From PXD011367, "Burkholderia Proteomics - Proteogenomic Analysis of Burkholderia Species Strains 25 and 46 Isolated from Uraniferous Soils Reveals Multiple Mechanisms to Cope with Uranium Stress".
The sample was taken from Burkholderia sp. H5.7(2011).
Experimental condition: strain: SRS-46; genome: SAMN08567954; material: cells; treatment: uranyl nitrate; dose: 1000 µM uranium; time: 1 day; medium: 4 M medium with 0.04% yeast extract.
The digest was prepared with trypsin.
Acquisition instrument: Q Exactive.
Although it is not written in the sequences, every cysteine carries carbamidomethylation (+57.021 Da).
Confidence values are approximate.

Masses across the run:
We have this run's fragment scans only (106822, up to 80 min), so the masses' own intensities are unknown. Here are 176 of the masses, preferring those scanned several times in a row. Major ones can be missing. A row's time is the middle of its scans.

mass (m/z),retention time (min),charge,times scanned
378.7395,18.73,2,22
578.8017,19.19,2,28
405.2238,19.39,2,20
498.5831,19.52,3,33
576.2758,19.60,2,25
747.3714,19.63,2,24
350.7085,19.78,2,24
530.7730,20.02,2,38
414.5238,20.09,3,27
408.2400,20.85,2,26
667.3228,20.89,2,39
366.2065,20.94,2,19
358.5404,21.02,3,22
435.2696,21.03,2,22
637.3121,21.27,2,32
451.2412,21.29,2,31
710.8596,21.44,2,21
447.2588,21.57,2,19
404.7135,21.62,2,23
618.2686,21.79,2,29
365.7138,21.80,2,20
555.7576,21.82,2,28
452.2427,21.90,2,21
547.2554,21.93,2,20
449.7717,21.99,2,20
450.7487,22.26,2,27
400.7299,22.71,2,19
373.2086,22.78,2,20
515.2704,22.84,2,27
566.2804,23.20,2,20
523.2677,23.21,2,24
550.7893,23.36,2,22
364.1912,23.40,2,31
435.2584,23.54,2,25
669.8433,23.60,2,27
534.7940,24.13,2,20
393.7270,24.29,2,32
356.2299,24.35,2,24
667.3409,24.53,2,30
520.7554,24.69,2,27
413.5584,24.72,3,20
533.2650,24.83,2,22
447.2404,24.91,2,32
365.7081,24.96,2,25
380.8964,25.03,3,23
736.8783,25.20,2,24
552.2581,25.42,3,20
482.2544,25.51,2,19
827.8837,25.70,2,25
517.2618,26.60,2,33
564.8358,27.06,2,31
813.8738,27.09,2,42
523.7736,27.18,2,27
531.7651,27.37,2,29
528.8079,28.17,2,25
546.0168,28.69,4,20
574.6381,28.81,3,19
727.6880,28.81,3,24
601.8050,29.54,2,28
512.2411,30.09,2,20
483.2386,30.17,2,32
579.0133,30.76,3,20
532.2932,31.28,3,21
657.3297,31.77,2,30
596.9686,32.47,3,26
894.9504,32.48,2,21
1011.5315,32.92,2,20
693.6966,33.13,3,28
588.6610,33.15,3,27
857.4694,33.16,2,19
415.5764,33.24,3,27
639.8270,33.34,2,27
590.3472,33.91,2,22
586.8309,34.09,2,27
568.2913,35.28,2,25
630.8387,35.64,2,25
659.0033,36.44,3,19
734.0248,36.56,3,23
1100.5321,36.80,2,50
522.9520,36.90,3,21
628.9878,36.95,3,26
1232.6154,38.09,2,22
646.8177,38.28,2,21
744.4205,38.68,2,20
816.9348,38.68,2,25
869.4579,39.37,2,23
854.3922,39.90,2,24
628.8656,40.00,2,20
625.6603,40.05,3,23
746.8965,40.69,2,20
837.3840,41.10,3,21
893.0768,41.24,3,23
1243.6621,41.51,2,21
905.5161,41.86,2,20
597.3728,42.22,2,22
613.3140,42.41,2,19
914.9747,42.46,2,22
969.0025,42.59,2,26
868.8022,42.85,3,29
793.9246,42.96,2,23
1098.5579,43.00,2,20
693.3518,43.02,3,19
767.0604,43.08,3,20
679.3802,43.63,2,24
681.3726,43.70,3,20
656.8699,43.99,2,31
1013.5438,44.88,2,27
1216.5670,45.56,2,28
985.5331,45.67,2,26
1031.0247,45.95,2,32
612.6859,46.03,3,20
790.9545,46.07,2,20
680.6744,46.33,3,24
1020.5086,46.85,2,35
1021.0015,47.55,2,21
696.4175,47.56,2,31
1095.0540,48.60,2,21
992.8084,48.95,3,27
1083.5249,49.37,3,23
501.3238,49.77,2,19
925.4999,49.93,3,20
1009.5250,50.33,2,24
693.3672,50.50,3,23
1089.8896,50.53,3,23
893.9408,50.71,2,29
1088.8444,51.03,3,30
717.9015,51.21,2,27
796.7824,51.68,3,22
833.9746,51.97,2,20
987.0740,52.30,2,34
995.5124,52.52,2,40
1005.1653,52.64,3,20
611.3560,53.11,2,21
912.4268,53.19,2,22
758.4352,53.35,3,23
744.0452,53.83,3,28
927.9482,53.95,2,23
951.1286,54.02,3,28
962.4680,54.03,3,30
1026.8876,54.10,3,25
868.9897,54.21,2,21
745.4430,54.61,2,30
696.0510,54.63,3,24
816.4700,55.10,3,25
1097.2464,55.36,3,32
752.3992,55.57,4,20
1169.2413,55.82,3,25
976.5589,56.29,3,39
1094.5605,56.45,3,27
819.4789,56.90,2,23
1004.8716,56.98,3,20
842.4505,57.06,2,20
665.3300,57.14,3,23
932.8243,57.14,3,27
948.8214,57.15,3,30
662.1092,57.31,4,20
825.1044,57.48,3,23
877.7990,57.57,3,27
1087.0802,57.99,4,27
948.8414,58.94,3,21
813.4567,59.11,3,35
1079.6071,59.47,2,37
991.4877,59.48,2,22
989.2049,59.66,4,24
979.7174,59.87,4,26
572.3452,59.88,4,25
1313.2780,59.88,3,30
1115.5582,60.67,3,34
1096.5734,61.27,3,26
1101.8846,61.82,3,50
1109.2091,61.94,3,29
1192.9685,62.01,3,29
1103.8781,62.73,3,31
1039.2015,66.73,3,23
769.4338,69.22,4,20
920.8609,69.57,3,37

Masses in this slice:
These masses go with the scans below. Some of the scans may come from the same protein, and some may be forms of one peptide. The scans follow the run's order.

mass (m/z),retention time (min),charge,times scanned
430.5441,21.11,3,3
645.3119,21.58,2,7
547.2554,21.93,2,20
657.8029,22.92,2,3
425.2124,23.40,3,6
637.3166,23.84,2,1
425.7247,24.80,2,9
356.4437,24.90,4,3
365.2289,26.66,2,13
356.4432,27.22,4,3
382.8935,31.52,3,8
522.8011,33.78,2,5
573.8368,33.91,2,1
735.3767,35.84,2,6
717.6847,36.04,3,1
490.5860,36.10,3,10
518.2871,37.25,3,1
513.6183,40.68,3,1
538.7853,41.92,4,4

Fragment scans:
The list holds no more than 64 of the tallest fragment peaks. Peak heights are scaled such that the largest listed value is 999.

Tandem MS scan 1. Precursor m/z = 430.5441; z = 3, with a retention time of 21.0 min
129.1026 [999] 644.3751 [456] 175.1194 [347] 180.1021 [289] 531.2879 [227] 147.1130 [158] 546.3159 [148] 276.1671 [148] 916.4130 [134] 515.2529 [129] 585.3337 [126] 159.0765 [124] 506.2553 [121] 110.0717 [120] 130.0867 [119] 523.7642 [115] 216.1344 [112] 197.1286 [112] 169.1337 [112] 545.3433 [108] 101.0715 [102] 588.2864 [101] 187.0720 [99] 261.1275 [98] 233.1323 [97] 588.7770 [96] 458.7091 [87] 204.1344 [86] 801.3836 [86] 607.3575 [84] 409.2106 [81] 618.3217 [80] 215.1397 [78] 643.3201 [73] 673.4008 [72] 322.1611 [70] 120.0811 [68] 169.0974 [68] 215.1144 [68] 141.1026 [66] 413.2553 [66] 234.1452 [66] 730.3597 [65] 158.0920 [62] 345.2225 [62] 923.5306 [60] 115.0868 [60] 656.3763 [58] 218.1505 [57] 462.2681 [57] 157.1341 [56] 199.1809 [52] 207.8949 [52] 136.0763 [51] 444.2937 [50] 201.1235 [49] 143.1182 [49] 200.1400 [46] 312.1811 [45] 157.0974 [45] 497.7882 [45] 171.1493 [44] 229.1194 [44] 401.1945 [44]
Candidates: {"LM[Oxidation]IDASHANSSK": 0.99}
Protein: Phospho-2-dehydro-3-deoxyheptonate aldolase (C5615_03345, A0A2S8J2N8, Burkholderia cepacia)
Interpreted peaks:
147.1130 y1
234.1452 y2
506.2553 y5
643.3201 y6
322.1611 y6(2+)
730.3597 y7
801.3836 y8
401.1945 y8(2+)
916.4130 y9
458.7091 y9(2+)
515.2529 y10(2+)
588.7770 y11(2+)
261.1275 b2
129.1026 y1-H2O
130.0867 y1-NH3
216.1344 y2-H2O
197.1286 b2-CH4SO
233.1323 a2
409.2106 p-CH4SO(3+)
110.0717 imm(H)

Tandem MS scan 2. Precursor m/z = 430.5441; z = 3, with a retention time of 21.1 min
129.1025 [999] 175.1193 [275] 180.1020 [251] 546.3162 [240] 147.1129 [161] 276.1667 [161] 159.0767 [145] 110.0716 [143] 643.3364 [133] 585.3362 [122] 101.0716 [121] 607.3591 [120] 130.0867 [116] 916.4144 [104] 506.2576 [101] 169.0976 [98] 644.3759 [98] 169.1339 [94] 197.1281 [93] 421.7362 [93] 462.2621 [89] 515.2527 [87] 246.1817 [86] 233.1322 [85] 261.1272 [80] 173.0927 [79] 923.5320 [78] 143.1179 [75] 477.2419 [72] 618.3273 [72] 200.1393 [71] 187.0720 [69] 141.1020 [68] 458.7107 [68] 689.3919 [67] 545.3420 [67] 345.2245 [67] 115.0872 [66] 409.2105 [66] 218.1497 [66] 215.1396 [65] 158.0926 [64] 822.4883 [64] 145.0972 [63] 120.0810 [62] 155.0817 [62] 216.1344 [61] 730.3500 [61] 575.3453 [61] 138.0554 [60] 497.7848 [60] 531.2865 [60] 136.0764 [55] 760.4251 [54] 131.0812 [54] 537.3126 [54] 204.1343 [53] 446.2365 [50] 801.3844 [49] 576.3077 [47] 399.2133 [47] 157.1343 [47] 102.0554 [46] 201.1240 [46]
The same precursor as scan 1 and at about the same time. Recurring here: scan 1's b2, y1, y5, y7, y8, y9, y9(2+) and y10(2+).
Candidates: {"LM[Oxidation]IDASHANSSK": 0.99}
Protein: Phospho-2-dehydro-3-deoxyheptonate aldolase (C5615_03345, A0A2S8J2N8, Burkholderia cepacia)
Interpreted peaks:
147.1129 y1
506.2576 y5
730.3500 y7
801.3844 y8
916.4144 y9
458.7107 y9(2+)
515.2527 y10(2+)
261.1272 b2
129.1025 y1-H2O
130.0867 y1-NH3
216.1344 y2-H2O
197.1281 b2-CH4SO
233.1322 a2
409.2105 p-CH4SO(3+)
110.0716 imm(H)

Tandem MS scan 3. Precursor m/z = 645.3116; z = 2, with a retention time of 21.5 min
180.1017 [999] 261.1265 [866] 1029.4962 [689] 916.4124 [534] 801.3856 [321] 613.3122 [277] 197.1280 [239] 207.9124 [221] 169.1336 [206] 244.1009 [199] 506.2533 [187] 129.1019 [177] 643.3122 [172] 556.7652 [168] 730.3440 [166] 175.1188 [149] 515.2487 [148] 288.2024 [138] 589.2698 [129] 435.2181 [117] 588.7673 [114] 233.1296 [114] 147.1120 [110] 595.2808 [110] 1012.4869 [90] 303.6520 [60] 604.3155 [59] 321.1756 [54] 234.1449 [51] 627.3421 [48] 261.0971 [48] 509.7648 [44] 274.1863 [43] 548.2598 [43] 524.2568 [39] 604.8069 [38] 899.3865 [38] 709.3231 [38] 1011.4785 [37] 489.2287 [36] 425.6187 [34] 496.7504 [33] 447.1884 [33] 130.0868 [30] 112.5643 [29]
Same neutral mass as scan 1, at another charge and at about the same time. Shared peaks include that scan's y2, y5, y6, y7, y8, y9, y10(2+) and y11(2+).
Candidates: {"LM[Oxidation]IDASHANSSK": 0.99}
Protein: Phospho-2-dehydro-3-deoxyheptonate aldolase (C5615_03345, A0A2S8J2N8, Burkholderia cepacia)
Interpreted peaks:
147.1120 y1
234.1449 y2
321.1756 y3
435.2181 y4
506.2533 y5
643.3122 y6
730.3440 y7
801.3856 y8
916.4124 y9
1029.4962 y10
515.2487 y10(2+)
588.7673 y11(2+)
261.1265 b2
489.2287 b4
129.1019 y1-H2O
130.0868 y1-NH3
899.3865 y9-NH3
1011.4785 y10-H2O
556.7652 y11-CH4SO(2+)
197.1280 b2-CH4SO
233.1296 a2
613.3122 p-CH4SO(2+)
447.1884 int(M[Oxidation]IDA)
589.2698 y11(2+)+i

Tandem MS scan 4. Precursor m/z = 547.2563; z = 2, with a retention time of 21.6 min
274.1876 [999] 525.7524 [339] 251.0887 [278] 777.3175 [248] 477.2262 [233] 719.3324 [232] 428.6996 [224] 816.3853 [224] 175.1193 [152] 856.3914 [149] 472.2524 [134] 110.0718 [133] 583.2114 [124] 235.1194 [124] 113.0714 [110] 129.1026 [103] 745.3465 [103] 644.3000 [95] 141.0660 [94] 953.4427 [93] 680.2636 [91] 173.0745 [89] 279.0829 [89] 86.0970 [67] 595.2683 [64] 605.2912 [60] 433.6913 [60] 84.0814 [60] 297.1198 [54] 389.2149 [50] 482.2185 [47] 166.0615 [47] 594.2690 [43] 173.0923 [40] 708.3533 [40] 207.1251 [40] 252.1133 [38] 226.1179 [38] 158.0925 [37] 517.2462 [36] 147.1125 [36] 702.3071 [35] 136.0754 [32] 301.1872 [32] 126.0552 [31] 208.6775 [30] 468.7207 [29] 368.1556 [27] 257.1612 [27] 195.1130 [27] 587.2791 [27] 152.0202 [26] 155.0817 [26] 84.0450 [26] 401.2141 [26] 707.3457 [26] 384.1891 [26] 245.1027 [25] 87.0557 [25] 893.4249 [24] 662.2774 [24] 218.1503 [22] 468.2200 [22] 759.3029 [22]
Candidates: {"[Carbamyl]-PPHNTDDVR": 0.90}
Protein: Phospho-2-dehydro-3-deoxyheptonate aldolase (C5615_03345, A0A2S8J2N8, Burkholderia cepacia)
Interpreted peaks:
175.1193 y1
274.1876 y2
389.2149 y3
605.2912 y5
719.3324 y6
856.3914 y7
428.6996 y7(2+)
953.4427 y8
477.2262 y8(2+)
141.0660 b1
158.0925 y1-NH3
257.1612 y2-NH3
587.2791 y5-H2O
702.3071 y6-NH3
468.2200 y8-H2O(2+)
113.0714 a1
207.1251 int(PH-CO)
235.1194 int(PH)
680.2636 int(PHNTDD)
87.0557 imm(N)
110.0718 imm(H)

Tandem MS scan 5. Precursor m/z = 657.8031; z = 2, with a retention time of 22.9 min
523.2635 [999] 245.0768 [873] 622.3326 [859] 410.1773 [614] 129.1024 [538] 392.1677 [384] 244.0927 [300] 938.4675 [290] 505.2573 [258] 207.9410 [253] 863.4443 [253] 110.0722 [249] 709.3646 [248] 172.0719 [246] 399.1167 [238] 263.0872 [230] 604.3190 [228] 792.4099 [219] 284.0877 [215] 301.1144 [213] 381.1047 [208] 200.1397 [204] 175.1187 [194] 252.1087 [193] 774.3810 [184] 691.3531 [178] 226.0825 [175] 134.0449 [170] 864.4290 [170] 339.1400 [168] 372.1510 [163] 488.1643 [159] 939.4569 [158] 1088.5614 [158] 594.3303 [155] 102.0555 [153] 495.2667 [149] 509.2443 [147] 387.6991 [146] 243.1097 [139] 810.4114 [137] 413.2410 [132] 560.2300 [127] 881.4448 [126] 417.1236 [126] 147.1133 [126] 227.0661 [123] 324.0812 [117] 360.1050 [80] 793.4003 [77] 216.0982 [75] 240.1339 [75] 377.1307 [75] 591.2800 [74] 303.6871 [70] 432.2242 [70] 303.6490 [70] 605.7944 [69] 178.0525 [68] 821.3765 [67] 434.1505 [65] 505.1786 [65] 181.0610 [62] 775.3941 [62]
Candidates: {"GGHSAIVSTAGNED": 0.99}
Protein: Phospho-2-dehydro-3-deoxyheptonate aldolase (C5615_03345, A0A2S8J2N8, Burkholderia cepacia)
Interpreted peaks:
134.0449 y1
263.0872 y2
377.1307 y3
434.1505 y4
252.1087 b3
339.1400 b4
410.1773 b5
523.2635 b6
622.3326 b7
709.3646 b8
810.4114 b9
881.4448 b10
938.4675 b11
591.2800 b13(2+)
245.0768 y2-H2O
360.1050 y3-NH3
417.1236 y4-NH3
488.1643 y5-NH3
392.1677 b5-H2O
505.2573 b6-H2O
604.3190 b7-H2O
691.3531 b8-H2O
792.4099 b9-H2O
863.4443 b10-H2O
432.2242 b10-H2O(2+)
495.2667 a6
172.0719 int(GN)
216.0982 int(NE-CO)
226.0825 int(NE-H2O)
243.1097 int(AGN)
244.0927 int(NE)
301.1144 int(GNE)
372.1510 int(AGNE)
102.0555 imm(E)
110.0722 imm(H)

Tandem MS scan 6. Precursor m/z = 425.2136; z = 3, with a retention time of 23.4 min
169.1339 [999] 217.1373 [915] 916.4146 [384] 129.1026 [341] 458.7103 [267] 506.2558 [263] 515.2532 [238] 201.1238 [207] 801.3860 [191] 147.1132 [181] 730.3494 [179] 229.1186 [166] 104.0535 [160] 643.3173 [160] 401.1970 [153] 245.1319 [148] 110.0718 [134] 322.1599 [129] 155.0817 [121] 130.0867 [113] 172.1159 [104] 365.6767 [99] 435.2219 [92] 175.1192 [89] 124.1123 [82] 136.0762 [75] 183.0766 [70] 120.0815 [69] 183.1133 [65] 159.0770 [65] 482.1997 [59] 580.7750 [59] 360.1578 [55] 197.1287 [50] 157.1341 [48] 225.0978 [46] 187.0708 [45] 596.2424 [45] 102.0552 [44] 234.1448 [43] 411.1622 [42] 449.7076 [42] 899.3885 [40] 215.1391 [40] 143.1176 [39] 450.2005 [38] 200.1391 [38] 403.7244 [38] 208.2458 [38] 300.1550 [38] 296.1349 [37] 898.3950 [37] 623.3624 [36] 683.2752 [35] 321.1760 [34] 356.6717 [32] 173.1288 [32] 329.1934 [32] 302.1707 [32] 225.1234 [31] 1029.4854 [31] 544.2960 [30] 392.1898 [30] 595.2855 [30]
Compared with scan 3, this peptide measures about 15.99 Da lighter. Recurring here: scan 3's y3, y4, y5, y6, y7, y8, y9 and y10(2+). Moved by the same mass, divided by the ion's charge: that scan's b2 to 245.1319, y11(2+) to 580.7750.
Candidates: {"LMIDASHANSSK": 0.99}
Protein: Phospho-2-dehydro-3-deoxyheptonate aldolase (C5615_03345, A0A2S8J2N8, Burkholderia cepacia)
Interpreted peaks:
147.1132 y1
234.1448 y2
321.1760 y3
435.2219 y4
506.2558 y5
643.3173 y6
322.1599 y6(2+)
730.3494 y7
365.6767 y7(2+)
801.3860 y8
401.1970 y8(2+)
916.4146 y9
458.7103 y9(2+)
515.2532 y10(2+)
580.7750 y11(2+)
245.1319 b2
129.1026 y1-H2O
130.0867 y1-NH3
356.6717 y7-H2O(2+)
392.1898 y8-H2O(2+)
898.3950 y9-H2O
899.3885 y9-NH3
449.7076 y9-H2O(2+)
450.2005 y9-NH3(2+)
217.1373 a2
159.0770 int(AS)
187.0708 int(DA)
201.1238 int(ID-CO)
225.0978 int(SH)
229.1186 int(ID)
296.1349 int(ASH)
300.1550 int(IDA)
360.1578 int(MID)
411.1622 int(DASH)
104.0535 imm(M)
110.0718 imm(H)

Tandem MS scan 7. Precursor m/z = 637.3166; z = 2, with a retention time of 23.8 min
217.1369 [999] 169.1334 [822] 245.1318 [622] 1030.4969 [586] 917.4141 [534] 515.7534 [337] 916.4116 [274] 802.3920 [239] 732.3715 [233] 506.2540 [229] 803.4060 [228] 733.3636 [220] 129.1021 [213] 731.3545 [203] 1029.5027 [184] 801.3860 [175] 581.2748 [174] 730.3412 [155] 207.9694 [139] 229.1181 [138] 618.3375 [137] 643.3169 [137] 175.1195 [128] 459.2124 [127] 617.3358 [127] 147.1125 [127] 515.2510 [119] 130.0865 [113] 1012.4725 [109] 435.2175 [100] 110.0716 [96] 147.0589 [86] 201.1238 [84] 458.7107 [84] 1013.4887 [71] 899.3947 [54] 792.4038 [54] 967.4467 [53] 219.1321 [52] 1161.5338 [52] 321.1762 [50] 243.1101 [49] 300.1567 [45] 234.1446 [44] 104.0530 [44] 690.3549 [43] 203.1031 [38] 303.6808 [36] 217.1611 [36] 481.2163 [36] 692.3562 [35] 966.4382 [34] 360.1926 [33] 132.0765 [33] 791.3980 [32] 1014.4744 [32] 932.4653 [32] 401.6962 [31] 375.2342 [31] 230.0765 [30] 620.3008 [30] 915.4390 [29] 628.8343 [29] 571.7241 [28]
The same neutral mass as scan 6, in a different charge state and at about the same time. Shared peaks include that scan's y4, y5, y6, y7, y8, y9, y9(2+) and y10(2+).
Candidates: {"LMIDASHANSSK": 0.99}
Protein: Phospho-2-dehydro-3-deoxyheptonate aldolase (C5615_03345, A0A2S8J2N8, Burkholderia cepacia)
Interpreted peaks:
147.1125 y1
234.1446 y2
321.1762 y3
435.2175 y4
506.2540 y5
643.3169 y6
730.3412 y7
801.3860 y8
916.4116 y9
458.7107 y9(2+)
1029.5027 y10
515.2510 y10(2+)
245.1318 b2
129.1021 y1-H2O
130.0865 y1-NH3
899.3947 y9-NH3
1012.4725 y10-NH3
217.1369 a2
300.1567 int(IDA)
104.0530 imm(M)
110.0716 imm(H)

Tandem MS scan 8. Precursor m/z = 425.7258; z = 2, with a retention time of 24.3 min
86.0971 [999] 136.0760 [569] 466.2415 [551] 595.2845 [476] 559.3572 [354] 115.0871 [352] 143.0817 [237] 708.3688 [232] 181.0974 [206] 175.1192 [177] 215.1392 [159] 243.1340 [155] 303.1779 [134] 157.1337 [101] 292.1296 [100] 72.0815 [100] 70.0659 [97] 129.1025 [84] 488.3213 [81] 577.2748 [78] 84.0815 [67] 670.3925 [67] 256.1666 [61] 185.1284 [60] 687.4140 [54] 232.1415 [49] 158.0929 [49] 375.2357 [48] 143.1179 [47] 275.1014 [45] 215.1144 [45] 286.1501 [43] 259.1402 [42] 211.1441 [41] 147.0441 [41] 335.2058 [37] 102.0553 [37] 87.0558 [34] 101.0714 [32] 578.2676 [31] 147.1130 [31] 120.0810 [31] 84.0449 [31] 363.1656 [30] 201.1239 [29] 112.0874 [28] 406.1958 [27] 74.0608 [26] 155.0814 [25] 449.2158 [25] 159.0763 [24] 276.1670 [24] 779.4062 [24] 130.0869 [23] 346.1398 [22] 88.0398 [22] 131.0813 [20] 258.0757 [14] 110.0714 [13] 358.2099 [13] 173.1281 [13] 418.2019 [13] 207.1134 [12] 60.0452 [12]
Candidates: {"AAIEYAGR": 0.50, "AALEYAGR": 0.50}
Protein: Phospho-2-dehydro-3-deoxyheptonate aldolase (C5615_03345, A0A2S8J2N8, Burkholderia cepacia)
Interpreted peaks under the best match:
175.1192 y1
232.1415 y2
303.1779 y3
466.2415 y4
595.2845 y5
708.3688 y6
779.4062 y7
143.0817 b2
256.1666 b3
158.0929 y1-NH3
215.1144 y2-NH3
286.1501 y3-NH3
449.2158 y4-NH3
577.2748 y5-H2O
115.0871 a2
157.1337 int(AI-CO)
185.1284 int(AI)
215.1392 int(IE-CO)
243.1340 int(IE)
292.1296 int(YAG)
406.1958 int(IEY)
84.0449 imm(E-H2O)
86.0971 imm(L/I)
102.0553 imm(E)
112.0874 imm(R-NH3)
136.0760 imm(Y)

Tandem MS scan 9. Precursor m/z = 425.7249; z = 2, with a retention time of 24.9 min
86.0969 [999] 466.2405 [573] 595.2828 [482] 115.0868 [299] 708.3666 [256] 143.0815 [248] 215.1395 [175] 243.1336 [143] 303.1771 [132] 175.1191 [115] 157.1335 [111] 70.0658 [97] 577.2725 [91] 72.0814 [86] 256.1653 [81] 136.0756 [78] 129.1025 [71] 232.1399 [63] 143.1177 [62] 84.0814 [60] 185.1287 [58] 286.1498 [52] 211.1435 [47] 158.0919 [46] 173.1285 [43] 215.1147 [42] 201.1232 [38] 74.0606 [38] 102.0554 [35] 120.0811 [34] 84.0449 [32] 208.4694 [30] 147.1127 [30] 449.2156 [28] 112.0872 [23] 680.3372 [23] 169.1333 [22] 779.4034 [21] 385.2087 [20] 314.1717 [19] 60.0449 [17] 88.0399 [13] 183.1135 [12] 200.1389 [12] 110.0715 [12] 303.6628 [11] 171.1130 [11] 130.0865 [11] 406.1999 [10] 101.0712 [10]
Candidates: {"AAIEYAGR": 0.50, "AALEYAGR": 0.50}
Protein: Phospho-2-dehydro-3-deoxyheptonate aldolase (C5615_03345, A0A2S8J2N8, Burkholderia cepacia)
Interpreted peaks under the best match:
175.1191 y1
232.1399 y2
303.1771 y3
466.2405 y4
595.2828 y5
708.3666 y6
779.4034 y7
143.0815 b2
256.1653 b3
385.2087 b4
158.0919 y1-NH3
215.1147 y2-NH3
286.1498 y3-NH3
449.2156 y4-NH3
577.2725 y5-H2O
115.0868 a2
157.1335 int(AI-CO)
185.1287 int(AI)
215.1395 int(IE-CO)
243.1336 int(IE)
314.1717 int(AIE)
406.1999 int(IEY)
84.0449 imm(E-H2O)
86.0969 imm(L/I)
102.0554 imm(E)
112.0872 imm(R-NH3)
136.0756 imm(Y)

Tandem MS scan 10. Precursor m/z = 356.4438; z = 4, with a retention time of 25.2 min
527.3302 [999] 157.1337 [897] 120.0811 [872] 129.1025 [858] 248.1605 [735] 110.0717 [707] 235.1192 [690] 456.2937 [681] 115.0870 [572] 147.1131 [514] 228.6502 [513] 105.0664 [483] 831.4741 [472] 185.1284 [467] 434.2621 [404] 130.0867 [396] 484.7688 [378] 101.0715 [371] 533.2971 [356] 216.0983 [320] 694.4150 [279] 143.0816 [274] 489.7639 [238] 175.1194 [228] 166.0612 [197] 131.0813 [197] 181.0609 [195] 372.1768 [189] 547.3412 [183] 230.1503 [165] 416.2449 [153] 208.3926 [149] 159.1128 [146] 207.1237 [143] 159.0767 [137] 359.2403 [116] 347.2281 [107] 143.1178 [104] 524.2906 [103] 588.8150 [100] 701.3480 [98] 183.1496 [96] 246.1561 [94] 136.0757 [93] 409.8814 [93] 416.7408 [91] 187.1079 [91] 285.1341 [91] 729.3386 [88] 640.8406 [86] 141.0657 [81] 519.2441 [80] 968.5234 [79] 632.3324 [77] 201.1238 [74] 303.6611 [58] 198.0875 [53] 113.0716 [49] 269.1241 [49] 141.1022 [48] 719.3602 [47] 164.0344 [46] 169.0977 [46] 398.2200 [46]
Candidates: {"AASQPHHFLSVTK": 0.99}
Protein: Phospho-2-dehydro-3-deoxyheptonate aldolase (C5615_03345, A0A2S8J2N8, Burkholderia cepacia)
Interpreted peaks:
147.1131 y1
248.1605 y2
347.2281 y3
434.2621 y4
547.3412 y5
694.4150 y6
831.4741 y7
416.2449 y7(2+)
968.5234 y8
484.7688 y8(2+)
533.2971 y9(2+)
640.8406 y11(2+)
143.0816 b2
729.3386 b7
129.1025 y1-H2O
130.0867 y1-NH3
230.1503 y2-H2O
524.2906 y9-H2O(2+)
588.8150 y10-NH3(2+)
632.3324 y11-NH3(2+)
115.0870 a2
701.3480 a7
131.0813 int(AS-CO)
141.0657 int(AS-H2O)
159.0767 int(AS)
159.1128 int(SV-CO)
169.0977 int(SV-H2O)
187.1079 int(SV)
198.0875 int(SQ-H2O)
201.1238 int(LS)
207.1237 int(PH-CO)
216.0983 int(SQ)
235.1192 int(PH)
285.1341 int(HF)
372.1768 int(PHH)
398.2200 int(HFL)
519.2441 int(PHHF)
719.3602 int(PHHFLS)
101.0715 imm(Q)
110.0717 imm(H)
120.0811 imm(F)

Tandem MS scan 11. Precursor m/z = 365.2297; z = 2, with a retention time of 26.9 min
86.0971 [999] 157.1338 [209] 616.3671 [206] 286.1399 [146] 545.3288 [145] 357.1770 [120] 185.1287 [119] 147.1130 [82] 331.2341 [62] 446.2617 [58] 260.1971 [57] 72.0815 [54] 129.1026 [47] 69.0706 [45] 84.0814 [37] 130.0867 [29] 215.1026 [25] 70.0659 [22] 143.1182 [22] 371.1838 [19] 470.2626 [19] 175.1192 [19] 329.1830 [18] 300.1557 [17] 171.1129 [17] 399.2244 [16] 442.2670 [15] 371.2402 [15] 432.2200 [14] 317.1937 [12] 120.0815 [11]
Candidates: {"IAVDAIK": 0.95}
Protein: Phospho-2-dehydro-3-deoxyheptonate aldolase (C5615_03345, A0A2S8J2N8, Burkholderia cepacia)
Interpreted peaks:
147.1130 y1
260.1971 y2
331.2341 y3
446.2617 y4
545.3288 y5
616.3671 y6
185.1287 b2
399.2244 b4
470.2626 b5
129.1026 y1-H2O
130.0867 y1-NH3
157.1338 a2
442.2670 a5
143.1182 int(AV-CO)
171.1129 int(AV)
215.1026 int(VD)
286.1399 int(AVD)
300.1557 int(DAI)
357.1770 int(AVDA)
72.0815 imm(V)
84.0814 imm(K-NH3)
86.0971 imm(L/I)

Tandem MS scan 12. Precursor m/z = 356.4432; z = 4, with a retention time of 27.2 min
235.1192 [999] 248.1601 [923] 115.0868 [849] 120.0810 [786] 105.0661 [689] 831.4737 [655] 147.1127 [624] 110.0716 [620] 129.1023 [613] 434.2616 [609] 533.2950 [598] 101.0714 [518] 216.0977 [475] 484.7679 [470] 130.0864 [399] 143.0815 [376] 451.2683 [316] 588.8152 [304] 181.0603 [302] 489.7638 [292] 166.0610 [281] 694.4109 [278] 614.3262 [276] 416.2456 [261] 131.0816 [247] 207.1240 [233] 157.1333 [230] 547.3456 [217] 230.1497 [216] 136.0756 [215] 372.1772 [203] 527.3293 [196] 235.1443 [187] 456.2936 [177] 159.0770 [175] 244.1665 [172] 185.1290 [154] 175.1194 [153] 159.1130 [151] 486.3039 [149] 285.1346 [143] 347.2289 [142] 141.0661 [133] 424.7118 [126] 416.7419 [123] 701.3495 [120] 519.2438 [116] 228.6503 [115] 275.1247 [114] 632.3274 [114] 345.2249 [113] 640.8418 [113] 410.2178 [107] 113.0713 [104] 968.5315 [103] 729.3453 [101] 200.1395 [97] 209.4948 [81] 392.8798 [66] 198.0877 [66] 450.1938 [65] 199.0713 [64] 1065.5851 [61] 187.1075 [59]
Same precursor as scan 10, but 2 min later. Recurring here: scan 10's y4, y5, y6, y7, y8, y8(2+), y9(2+) and y11(2+).
Candidates: {"AASQPHHFLSVTK": 0.99}
Protein: Phospho-2-dehydro-3-deoxyheptonate aldolase (C5615_03345, A0A2S8J2N8, Burkholderia cepacia)
Interpreted peaks:
147.1127 y1
248.1601 y2
347.2289 y3
434.2616 y4
547.3456 y5
694.4109 y6
831.4737 y7
968.5315 y8
484.7679 y8(2+)
1065.5851 y9
533.2950 y9(2+)
640.8418 y11(2+)
143.0815 b2
729.3453 b7
129.1023 y1-H2O
130.0864 y1-NH3
230.1497 y2-H2O
588.8152 y10-NH3(2+)
632.3274 y11-NH3(2+)
115.0868 a2
701.3495 a7
131.0816 int(AS-CO)
141.0661 int(AS-H2O)
159.0770 int(AS)
159.1130 int(SV-CO)
187.1075 int(SV)
198.0877 int(SQ-H2O)
207.1240 int(PH-CO)
216.0977 int(SQ)
235.1192 int(PH)
275.1247 int(HH)
285.1346 int(HF)
372.1772 int(PHH)
519.2438 int(PHHF)
101.0714 imm(Q)
110.0716 imm(H)
120.0810 imm(F)

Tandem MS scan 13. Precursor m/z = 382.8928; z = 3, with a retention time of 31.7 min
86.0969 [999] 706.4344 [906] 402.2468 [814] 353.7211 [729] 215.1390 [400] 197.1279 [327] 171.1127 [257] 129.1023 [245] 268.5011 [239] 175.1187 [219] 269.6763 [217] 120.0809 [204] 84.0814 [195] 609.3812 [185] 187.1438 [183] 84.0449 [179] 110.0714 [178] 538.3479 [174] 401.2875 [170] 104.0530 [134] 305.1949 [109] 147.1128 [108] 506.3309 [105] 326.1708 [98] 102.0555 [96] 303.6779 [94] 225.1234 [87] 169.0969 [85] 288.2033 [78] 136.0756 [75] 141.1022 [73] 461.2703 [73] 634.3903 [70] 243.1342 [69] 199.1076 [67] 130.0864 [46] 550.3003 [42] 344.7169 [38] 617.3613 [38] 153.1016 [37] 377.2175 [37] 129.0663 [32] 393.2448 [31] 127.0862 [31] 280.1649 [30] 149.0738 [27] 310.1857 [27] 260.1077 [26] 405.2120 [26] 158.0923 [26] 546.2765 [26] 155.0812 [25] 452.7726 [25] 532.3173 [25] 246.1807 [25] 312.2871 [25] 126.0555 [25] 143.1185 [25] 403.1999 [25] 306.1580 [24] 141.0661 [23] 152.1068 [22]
Candidates: {"ELTPPAHLIR": 0.99}
Protein: Phospho-2-dehydro-3-deoxyheptonate aldolase (C5615_03345, A0A2S8J2N8, Burkholderia cepacia)
Interpreted peaks:
175.1187 y1
288.2033 y2
401.2875 y3
538.3479 y4
269.6763 y4(2+)
609.3812 y5
305.1949 y5(2+)
706.4344 y6
353.7211 y6(2+)
402.2468 y7(2+)
268.5011 y7(3+)
452.7726 y8(2+)
243.1342 b2
158.0923 y1-NH3
225.1234 b2-H2O
326.1708 b3-H2O
102.0555 a1
215.1390 a2
377.2175 p-NH3(3+)
141.1022 int(PA-CO)
169.0969 int(PA)
171.1127 int(TP-CO)
199.1076 int(TP)
306.1580 int(PAH)
84.0449 imm(E-H2O)
86.0969 imm(L/I)
110.0714 imm(H)

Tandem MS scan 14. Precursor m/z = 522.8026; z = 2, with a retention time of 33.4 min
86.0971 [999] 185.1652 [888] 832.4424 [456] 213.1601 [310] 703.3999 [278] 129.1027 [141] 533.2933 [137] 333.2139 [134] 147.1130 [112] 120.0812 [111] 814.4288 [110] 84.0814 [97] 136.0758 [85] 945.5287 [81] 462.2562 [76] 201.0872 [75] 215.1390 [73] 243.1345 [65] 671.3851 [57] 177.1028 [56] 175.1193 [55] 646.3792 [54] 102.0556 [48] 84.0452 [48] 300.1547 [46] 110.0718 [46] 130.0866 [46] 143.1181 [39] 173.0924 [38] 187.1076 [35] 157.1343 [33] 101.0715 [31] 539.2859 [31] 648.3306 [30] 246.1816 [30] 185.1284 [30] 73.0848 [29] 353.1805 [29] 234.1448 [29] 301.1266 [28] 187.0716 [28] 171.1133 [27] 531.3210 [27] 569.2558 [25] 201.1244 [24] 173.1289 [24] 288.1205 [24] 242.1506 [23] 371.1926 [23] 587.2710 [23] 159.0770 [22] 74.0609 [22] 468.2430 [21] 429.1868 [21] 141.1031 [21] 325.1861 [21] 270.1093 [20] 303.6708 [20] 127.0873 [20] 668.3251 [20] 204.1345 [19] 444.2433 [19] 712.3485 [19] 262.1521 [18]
Candidates: {"VLEGLAESVK": 0.99}
Protein: Phospho-2-dehydro-3-deoxyheptonate aldolase (C5615_03345, A0A2S8J2N8, Burkholderia cepacia)
Interpreted peaks:
147.1130 y1
246.1816 y2
333.2139 y3
462.2562 y4
533.2933 y5
646.3792 y6
703.3999 y7
832.4424 y8
945.5287 y9
213.1601 b2
129.1027 y1-H2O
130.0866 y1-NH3
444.2433 y4-H2O
814.4288 y8-H2O
185.1652 a2
143.1181 int(GL-CO)
157.1343 int(LA-CO)
159.0770 int(EG-CO)
171.1133 int(GL)
173.0924 int(AE-CO)
185.1284 int(LA)
187.0716 int(EG)
187.1076 int(SV)
201.0872 int(AE)
215.1390 int(LE-CO)
242.1506 int(GLA)
243.1345 int(LE)
270.1093 int(AES-H2O)
288.1205 int(AES)
300.1547 int(LEG)
371.1926 int(EGLA)
84.0452 imm(E-H2O)
84.0814 imm(K-NH3)
86.0971 imm(L/I)
102.0556 imm(E)

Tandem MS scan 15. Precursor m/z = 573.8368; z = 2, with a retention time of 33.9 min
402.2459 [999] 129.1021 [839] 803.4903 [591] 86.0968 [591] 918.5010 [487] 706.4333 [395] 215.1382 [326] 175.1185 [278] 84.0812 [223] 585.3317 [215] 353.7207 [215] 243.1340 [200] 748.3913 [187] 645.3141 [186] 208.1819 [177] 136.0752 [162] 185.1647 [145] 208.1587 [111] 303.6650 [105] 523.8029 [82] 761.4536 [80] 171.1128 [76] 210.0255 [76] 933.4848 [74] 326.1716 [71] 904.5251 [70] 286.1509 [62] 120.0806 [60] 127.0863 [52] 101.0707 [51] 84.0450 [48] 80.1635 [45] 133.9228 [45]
The same neutral mass as scan 13, at another charge, but 2 min later. The peaks in common include scan 13's b2, y1, y6, y6(2+) and y7(2+).
Candidates: {"ELTPPAHLIR": 0.90}
Protein: Phospho-2-dehydro-3-deoxyheptonate aldolase (C5615_03345, A0A2S8J2N8, Burkholderia cepacia)
Interpreted peaks:
175.1185 y1
706.4333 y6
353.7207 y6(2+)
803.4903 y7
402.2459 y7(2+)
904.5251 y8
243.1340 b2
326.1716 b3-H2O
215.1382 a2
84.0450 imm(E-H2O)
86.0968 imm(L/I)

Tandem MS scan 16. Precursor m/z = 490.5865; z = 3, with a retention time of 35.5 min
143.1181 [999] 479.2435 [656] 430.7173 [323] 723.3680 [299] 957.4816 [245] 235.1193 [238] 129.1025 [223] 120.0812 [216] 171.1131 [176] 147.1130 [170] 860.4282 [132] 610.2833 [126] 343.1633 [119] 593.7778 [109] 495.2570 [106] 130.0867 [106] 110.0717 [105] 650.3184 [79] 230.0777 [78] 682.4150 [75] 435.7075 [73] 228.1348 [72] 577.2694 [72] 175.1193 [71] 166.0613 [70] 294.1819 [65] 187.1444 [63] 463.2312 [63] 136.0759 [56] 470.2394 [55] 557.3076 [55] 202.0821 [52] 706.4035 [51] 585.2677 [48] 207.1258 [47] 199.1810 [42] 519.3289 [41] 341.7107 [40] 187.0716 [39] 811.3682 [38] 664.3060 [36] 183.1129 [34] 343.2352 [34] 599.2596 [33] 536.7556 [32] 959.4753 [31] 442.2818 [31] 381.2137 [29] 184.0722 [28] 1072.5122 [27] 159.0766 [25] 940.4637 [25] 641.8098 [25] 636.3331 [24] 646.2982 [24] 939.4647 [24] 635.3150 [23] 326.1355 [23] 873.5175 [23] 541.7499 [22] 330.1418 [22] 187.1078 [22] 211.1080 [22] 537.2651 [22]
Candidates: {"GLINDPHLDNSFK": 0.99}
Protein: Phospho-2-dehydro-3-deoxyheptonate aldolase (C5615_03345, A0A2S8J2N8, Burkholderia cepacia)
Interpreted peaks:
147.1130 y1
294.1819 y2
381.2137 y3
495.2570 y4
610.2833 y5
723.3680 y6
860.4282 y7
430.7173 y7(2+)
957.4816 y8
479.2435 y8(2+)
1072.5122 y9
536.7556 y9(2+)
593.7778 y10(2+)
650.3184 y11(2+)
171.1131 b2
129.1025 y1-H2O
130.0867 y1-NH3
939.4647 y8-H2O
470.2394 y8-H2O(2+)
585.2677 y10-NH3(2+)
641.8098 y11-NH3(2+)
143.1181 a2
184.0722 int(NS-H2O)
202.0821 int(NS)
207.1258 int(PH-CO)
228.1348 int(IN)
230.0777 int(ND)
235.1193 int(PH)
343.1633 int(IND)
463.2312 int(DPHL)
577.2694 int(PHLDN)
664.3060 int(PHLDNS)
110.0717 imm(H)
120.0812 imm(F)
940.4637 y8-H2O+i

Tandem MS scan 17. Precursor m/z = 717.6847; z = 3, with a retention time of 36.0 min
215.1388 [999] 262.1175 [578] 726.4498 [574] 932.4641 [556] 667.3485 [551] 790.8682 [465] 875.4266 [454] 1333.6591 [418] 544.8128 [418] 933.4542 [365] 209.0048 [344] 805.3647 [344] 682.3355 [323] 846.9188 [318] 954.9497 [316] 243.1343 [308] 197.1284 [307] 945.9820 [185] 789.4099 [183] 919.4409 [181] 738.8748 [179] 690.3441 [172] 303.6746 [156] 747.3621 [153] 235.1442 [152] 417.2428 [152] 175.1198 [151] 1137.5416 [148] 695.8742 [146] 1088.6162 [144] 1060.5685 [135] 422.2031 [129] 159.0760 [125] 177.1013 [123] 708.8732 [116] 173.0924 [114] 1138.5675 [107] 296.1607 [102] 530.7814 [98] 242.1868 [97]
Candidates: {"ELASGLSCPVGFKN[Deamidated]GTDGNVK": 0.98}
Protein: Phospho-2-dehydro-3-deoxyheptonate aldolase (C5615_03345, A0A2S8J2N8, Burkholderia cepacia)
Interpreted peaks:
417.2428 y4
690.3441 y7
805.3647 y8
933.4542 y9
1137.5416 y11
1333.6591 y13
667.3485 y13(2+)
747.3621 y14(2+)
790.8682 y15(2+)
919.4409 y18(2+)
954.9497 y19(2+)
243.1343 b2
296.1607 b3-H2O
215.1388 a2
159.0760 int(AS)
197.1284 int(PV)

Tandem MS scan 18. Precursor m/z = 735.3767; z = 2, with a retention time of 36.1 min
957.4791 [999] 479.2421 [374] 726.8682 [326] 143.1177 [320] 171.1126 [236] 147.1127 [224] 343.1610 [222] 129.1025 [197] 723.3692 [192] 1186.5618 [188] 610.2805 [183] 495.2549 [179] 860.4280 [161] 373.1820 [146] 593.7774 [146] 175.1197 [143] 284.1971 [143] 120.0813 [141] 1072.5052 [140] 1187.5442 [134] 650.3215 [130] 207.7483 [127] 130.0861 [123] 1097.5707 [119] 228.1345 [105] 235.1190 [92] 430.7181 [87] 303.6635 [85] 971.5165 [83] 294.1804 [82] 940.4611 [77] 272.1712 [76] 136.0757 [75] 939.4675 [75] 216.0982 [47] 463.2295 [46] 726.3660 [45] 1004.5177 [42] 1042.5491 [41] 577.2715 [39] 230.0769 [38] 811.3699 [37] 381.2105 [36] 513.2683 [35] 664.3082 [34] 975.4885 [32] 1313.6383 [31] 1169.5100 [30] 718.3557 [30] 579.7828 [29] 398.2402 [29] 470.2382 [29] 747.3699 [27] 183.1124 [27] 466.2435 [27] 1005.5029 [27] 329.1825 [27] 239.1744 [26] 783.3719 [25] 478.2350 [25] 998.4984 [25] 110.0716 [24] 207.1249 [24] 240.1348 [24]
The same neutral mass as scan 16, in a different charge state. Recurring here: that scan's y6, y7, y7(2+), y8, y8(2+), y9, y10(2+) and y11(2+).
Candidates: {"GLINDPHLDNSFK": 0.99}
Protein: Phospho-2-dehydro-3-deoxyheptonate aldolase (C5615_03345, A0A2S8J2N8, Burkholderia cepacia)
Interpreted peaks:
147.1127 y1
294.1804 y2
381.2105 y3
495.2549 y4
610.2805 y5
723.3692 y6
860.4280 y7
430.7181 y7(2+)
957.4791 y8
479.2421 y8(2+)
1072.5052 y9
1186.5618 y10
593.7774 y10(2+)
650.3215 y11(2+)
171.1126 b2
284.1971 b3
398.2402 b4
513.2683 b5
747.3699 b7
975.4885 b9
129.1025 y1-H2O
130.0861 y1-NH3
478.2350 y4-NH3
939.4675 y8-H2O
940.4611 y8-NH3
470.2382 y8-H2O(2+)
1169.5100 y10-NH3
579.7828 b11-H2O(2+)
143.1177 a2
726.3660 p-H2O(2+)
726.8682 p-NH3(2+)
207.1249 int(PH-CO)
228.1345 int(IN)
230.0769 int(ND)
235.1190 int(PH)
343.1610 int(IND)
463.2295 int(DPHL)
577.2715 int(PHLDN)
664.3082 int(PHLDNS)
110.0716 imm(H)
120.0813 imm(F)
Another precursor seems to contribute: RTDVYAQAVYQR (2+, m/z 735.38): y1 175.1197, b3 373.1820, y3 466.2435, y8 998.4984, b9 1004.5177, y9 1097.5707

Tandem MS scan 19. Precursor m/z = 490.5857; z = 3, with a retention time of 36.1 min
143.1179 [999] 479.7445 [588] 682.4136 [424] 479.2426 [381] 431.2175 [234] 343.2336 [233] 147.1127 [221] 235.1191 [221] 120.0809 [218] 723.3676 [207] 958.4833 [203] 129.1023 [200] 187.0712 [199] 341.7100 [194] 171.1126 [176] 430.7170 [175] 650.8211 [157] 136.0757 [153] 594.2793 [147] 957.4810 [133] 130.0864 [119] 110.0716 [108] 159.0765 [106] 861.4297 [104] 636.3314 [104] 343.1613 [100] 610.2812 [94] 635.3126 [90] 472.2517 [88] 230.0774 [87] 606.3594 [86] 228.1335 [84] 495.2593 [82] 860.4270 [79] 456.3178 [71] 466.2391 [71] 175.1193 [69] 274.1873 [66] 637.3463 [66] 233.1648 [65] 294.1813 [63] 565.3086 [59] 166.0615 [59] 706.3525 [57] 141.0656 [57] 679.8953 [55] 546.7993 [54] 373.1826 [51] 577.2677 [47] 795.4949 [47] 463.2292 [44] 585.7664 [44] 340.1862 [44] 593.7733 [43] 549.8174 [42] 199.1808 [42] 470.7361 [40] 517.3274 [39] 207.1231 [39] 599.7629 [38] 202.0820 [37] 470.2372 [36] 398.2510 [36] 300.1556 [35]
The same precursor as scan 16. The peaks in common include scan 16's y4, y5, y6, y7, y7(2+), y8, y8(2+) and y10(2+).
Candidates: {"GLINDPHLDNSFK": 0.99}
Protein: Phospho-2-dehydro-3-deoxyheptonate aldolase (C5615_03345, A0A2S8J2N8, Burkholderia cepacia)
Interpreted peaks:
147.1127 y1
294.1813 y2
495.2593 y4
610.2812 y5
723.3676 y6
860.4270 y7
430.7170 y7(2+)
957.4810 y8
479.2426 y8(2+)
593.7733 y10(2+)
171.1126 b2
129.1023 y1-H2O
130.0864 y1-NH3
470.2372 y8-H2O(2+)
143.1179 a2
202.0820 int(NS)
207.1231 int(PH-CO)
228.1335 int(IN)
230.0774 int(ND)
235.1191 int(PH)
343.1613 int(IND)
463.2292 int(DPHL)
110.0716 imm(H)
120.0809 imm(F)
470.7361 y8-H2O(2+)+i
Another precursor seems to contribute: GELPEIPVK (2+, m/z 491.28): b2 187.0712, b3 300.1556, y3 343.2336, y4 456.3178, y6 682.4136, y7 795.4949

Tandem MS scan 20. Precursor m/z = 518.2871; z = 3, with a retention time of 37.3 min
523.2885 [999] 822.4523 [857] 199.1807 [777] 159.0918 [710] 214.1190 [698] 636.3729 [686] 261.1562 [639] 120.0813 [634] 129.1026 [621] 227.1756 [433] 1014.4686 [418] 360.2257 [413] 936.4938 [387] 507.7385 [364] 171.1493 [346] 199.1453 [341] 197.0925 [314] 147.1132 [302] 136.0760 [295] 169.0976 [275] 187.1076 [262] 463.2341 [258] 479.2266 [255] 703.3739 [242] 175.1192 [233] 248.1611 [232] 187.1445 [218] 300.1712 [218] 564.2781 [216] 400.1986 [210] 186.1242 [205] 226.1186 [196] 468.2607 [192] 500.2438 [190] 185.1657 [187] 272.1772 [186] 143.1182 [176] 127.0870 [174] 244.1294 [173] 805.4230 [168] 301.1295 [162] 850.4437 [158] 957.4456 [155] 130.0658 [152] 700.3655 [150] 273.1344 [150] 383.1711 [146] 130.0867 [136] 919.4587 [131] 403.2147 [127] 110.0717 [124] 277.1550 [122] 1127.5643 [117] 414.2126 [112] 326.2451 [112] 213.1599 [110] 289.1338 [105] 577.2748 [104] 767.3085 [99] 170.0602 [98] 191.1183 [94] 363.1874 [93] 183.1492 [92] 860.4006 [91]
Candidates: {"LIVVIGPCSIHDTK with an M+1 precursor": 0.90}
Protein: Phospho-2-dehydro-3-deoxyheptonate aldolase (C5615_03345, A0A2S8J2N8, Burkholderia cepacia)
Interpreted peaks:
147.1132 y1
248.1611 y2
363.1874 y3
500.2438 y4
700.3655 y6
860.4006 y7
957.4456 y8
479.2266 y8(2+)
1014.4686 y9
507.7385 y9(2+)
1127.5643 y10
564.2781 y10(2+)
227.1756 b2
326.2451 b3
703.3739 b13(2+)
129.1026 y1-H2O
130.0867 y1-NH3
199.1807 a2
110.0717 imm(H)

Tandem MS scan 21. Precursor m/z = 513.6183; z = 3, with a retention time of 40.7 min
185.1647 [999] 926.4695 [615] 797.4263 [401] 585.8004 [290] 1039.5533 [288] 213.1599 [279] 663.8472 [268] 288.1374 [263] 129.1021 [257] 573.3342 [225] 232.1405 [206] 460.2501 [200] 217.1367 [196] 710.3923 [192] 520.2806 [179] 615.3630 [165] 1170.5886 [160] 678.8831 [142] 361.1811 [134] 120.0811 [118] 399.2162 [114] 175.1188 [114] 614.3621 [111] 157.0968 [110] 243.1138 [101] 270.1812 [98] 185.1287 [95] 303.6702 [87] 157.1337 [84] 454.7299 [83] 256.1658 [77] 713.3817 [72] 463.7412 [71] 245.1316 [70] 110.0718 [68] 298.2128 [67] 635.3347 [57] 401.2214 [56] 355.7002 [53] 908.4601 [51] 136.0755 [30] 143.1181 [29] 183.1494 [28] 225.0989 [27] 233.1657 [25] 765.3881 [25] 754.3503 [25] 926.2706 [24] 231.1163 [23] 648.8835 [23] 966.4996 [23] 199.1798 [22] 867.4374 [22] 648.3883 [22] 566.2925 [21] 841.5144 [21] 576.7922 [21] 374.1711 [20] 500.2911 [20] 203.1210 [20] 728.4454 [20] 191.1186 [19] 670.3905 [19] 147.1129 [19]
Candidates: {"IVGVMIESHLVEGR": 0.99}
Protein: Phospho-2-dehydro-3-deoxyheptonate aldolase (C5615_03345, A0A2S8J2N8, Burkholderia cepacia)
Interpreted peaks:
175.1188 y1
232.1405 y2
361.1811 y3
460.2501 y4
573.3342 y5
710.3923 y6
355.7002 y6(2+)
797.4263 y7
399.2162 y7(2+)
926.4695 y8
463.7412 y8(2+)
1039.5533 y9
520.2806 y9(2+)
1170.5886 y10
585.8004 y10(2+)
635.3347 y11(2+)
663.8472 y12(2+)
713.3817 y13(2+)
213.1599 b2
270.1812 b3
500.2911 b5
966.4996 b9
908.4601 y8-H2O
454.7299 y8-H2O(2+)
576.7922 y10-H2O(2+)
185.1647 a2
129.1021 int(VG-CO)
157.0968 int(VG)
203.1210 int(VM-CO)
217.1367 int(MI-CO)
225.0989 int(SH)
231.1163 int(VM)
245.1316 int(MI)
256.1658 int(VGV)
288.1374 int(GVM)
401.2214 int(GVMI)
110.0718 imm(H)

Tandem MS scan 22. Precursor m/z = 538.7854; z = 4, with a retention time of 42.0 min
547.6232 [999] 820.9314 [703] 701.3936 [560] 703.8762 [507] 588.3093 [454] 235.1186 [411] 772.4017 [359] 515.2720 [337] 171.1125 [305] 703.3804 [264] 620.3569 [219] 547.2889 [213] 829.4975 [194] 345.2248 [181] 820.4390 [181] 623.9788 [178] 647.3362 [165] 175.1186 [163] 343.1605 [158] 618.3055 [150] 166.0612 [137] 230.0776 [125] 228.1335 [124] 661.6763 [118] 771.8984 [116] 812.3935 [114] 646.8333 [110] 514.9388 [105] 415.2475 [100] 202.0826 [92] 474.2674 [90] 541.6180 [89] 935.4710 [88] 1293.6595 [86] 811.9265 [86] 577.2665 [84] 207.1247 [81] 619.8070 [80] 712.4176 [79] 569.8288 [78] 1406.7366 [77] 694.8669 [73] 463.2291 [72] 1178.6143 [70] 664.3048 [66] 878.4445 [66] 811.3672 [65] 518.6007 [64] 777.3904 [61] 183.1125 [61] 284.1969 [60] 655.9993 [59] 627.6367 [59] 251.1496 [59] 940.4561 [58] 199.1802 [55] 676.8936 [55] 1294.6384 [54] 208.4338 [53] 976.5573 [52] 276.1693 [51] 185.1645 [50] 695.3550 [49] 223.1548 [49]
Compared with scan 18, this peptide measures about 682.37 Da heavier. Shared peaks include scan 18's b2 and b3. Shifted by that mass, divided by the ion's charge: scan 18's y2 to 976.5573 (y8 here), y7(2+) to 771.8984 (y13(2+) here).
Candidates: {"GLINDPHLDNSFKINEGLR": 0.99}
Protein: Phospho-2-dehydro-3-deoxyheptonate aldolase (C5615_03345, A0A2S8J2N8, Burkholderia cepacia)
Interpreted peaks:
175.1186 y1
345.2248 y3
474.2674 y4
588.3093 y5
701.3936 y6
415.2475 y7(2+)
976.5573 y8
646.8333 y11(2+)
703.3804 y12(2+)
771.8984 y13(2+)
514.9388 y13(3+)
547.2889 y14(3+)
171.1125 b2
284.1969 b3
694.8669 y12-NH3(2+)
343.1605 int(IND)
463.2291 int(DPHL)
664.3048 int(PHLDNS)
647.3362 y11(2+)+i

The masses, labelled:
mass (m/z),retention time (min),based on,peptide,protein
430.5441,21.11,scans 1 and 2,LM[Oxidation]IDASHANSSK,Phospho-2-dehydro-3-deoxyheptonate aldolase (A0A2S8J2N8)
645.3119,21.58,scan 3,LM[Oxidation]IDASHANSSK,Phospho-2-dehydro-3-deoxyheptonate aldolase (A0A2S8J2N8)
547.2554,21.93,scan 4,[Carbamyl]-PPHNTDDVR,Phospho-2-dehydro-3-deoxyheptonate aldolase (A0A2S8J2N8)
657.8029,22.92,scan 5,GGHSAIVSTAGNED,Phospho-2-dehydro-3-deoxyheptonate aldolase (A0A2S8J2N8)
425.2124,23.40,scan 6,LMIDASHANSSK,Phospho-2-dehydro-3-deoxyheptonate aldolase (A0A2S8J2N8)
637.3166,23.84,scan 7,LMIDASHANSSK,Phospho-2-dehydro-3-deoxyheptonate aldolase (A0A2S8J2N8)
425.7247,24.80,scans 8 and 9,AAIEYAGR (I or L uncertain),Phospho-2-dehydro-3-deoxyheptonate aldolase (A0A2S8J2N8)
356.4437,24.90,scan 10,AASQPHHFLSVTK,Phospho-2-dehydro-3-deoxyheptonate aldolase (A0A2S8J2N8)
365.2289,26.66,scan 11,IAVDAIK,Phospho-2-dehydro-3-deoxyheptonate aldolase (A0A2S8J2N8)
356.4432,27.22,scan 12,AASQPHHFLSVTK,Phospho-2-dehydro-3-deoxyheptonate aldolase (A0A2S8J2N8)
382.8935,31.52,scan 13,ELTPPAHLIR,Phospho-2-dehydro-3-deoxyheptonate aldolase (A0A2S8J2N8)
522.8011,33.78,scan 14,VLEGLAESVK,Phospho-2-dehydro-3-deoxyheptonate aldolase (A0A2S8J2N8)
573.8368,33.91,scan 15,ELTPPAHLIR,Phospho-2-dehydro-3-deoxyheptonate aldolase (A0A2S8J2N8)
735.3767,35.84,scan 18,GLINDPHLDNSFK,Phospho-2-dehydro-3-deoxyheptonate aldolase (A0A2S8J2N8)
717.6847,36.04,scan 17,ELASGLSCPVGFKN[Deamidated]GTDGNVK,Phospho-2-dehydro-3-deoxyheptonate aldolase (A0A2S8J2N8)
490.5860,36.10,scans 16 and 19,GLINDPHLDNSFK,Phospho-2-dehydro-3-deoxyheptonate aldolase (A0A2S8J2N8)
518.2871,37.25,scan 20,LIVVIGPCSIHDTK with an M+1 precursor,Phospho-2-dehydro-3-deoxyheptonate aldolase (A0A2S8J2N8)
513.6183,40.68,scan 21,IVGVMIESHLVEGR,Phospho-2-dehydro-3-deoxyheptonate aldolase (A0A2S8J2N8)
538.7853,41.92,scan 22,GLINDPHLDNSFKINEGLR,Phospho-2-dehydro-3-deoxyheptonate aldolase (A0A2S8J2N8)

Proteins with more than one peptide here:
- Scans 1, 2, 3, 4, 5, 6, 7, 8, 9, 10, 11, 12, 13, 14, 15, 16, 17, 18, 19, 20, 21 and 22: 13 peptides of Phospho-2-dehydro-3-deoxyheptonate aldolase (C5615_03345, A0A2S8J2N8, Burkholderia cepacia). These scans cover residues 2-10, 16-25, 55-76, 107-125, 175-229, 263-274, 297-310 and 338-347 of its 357 residues.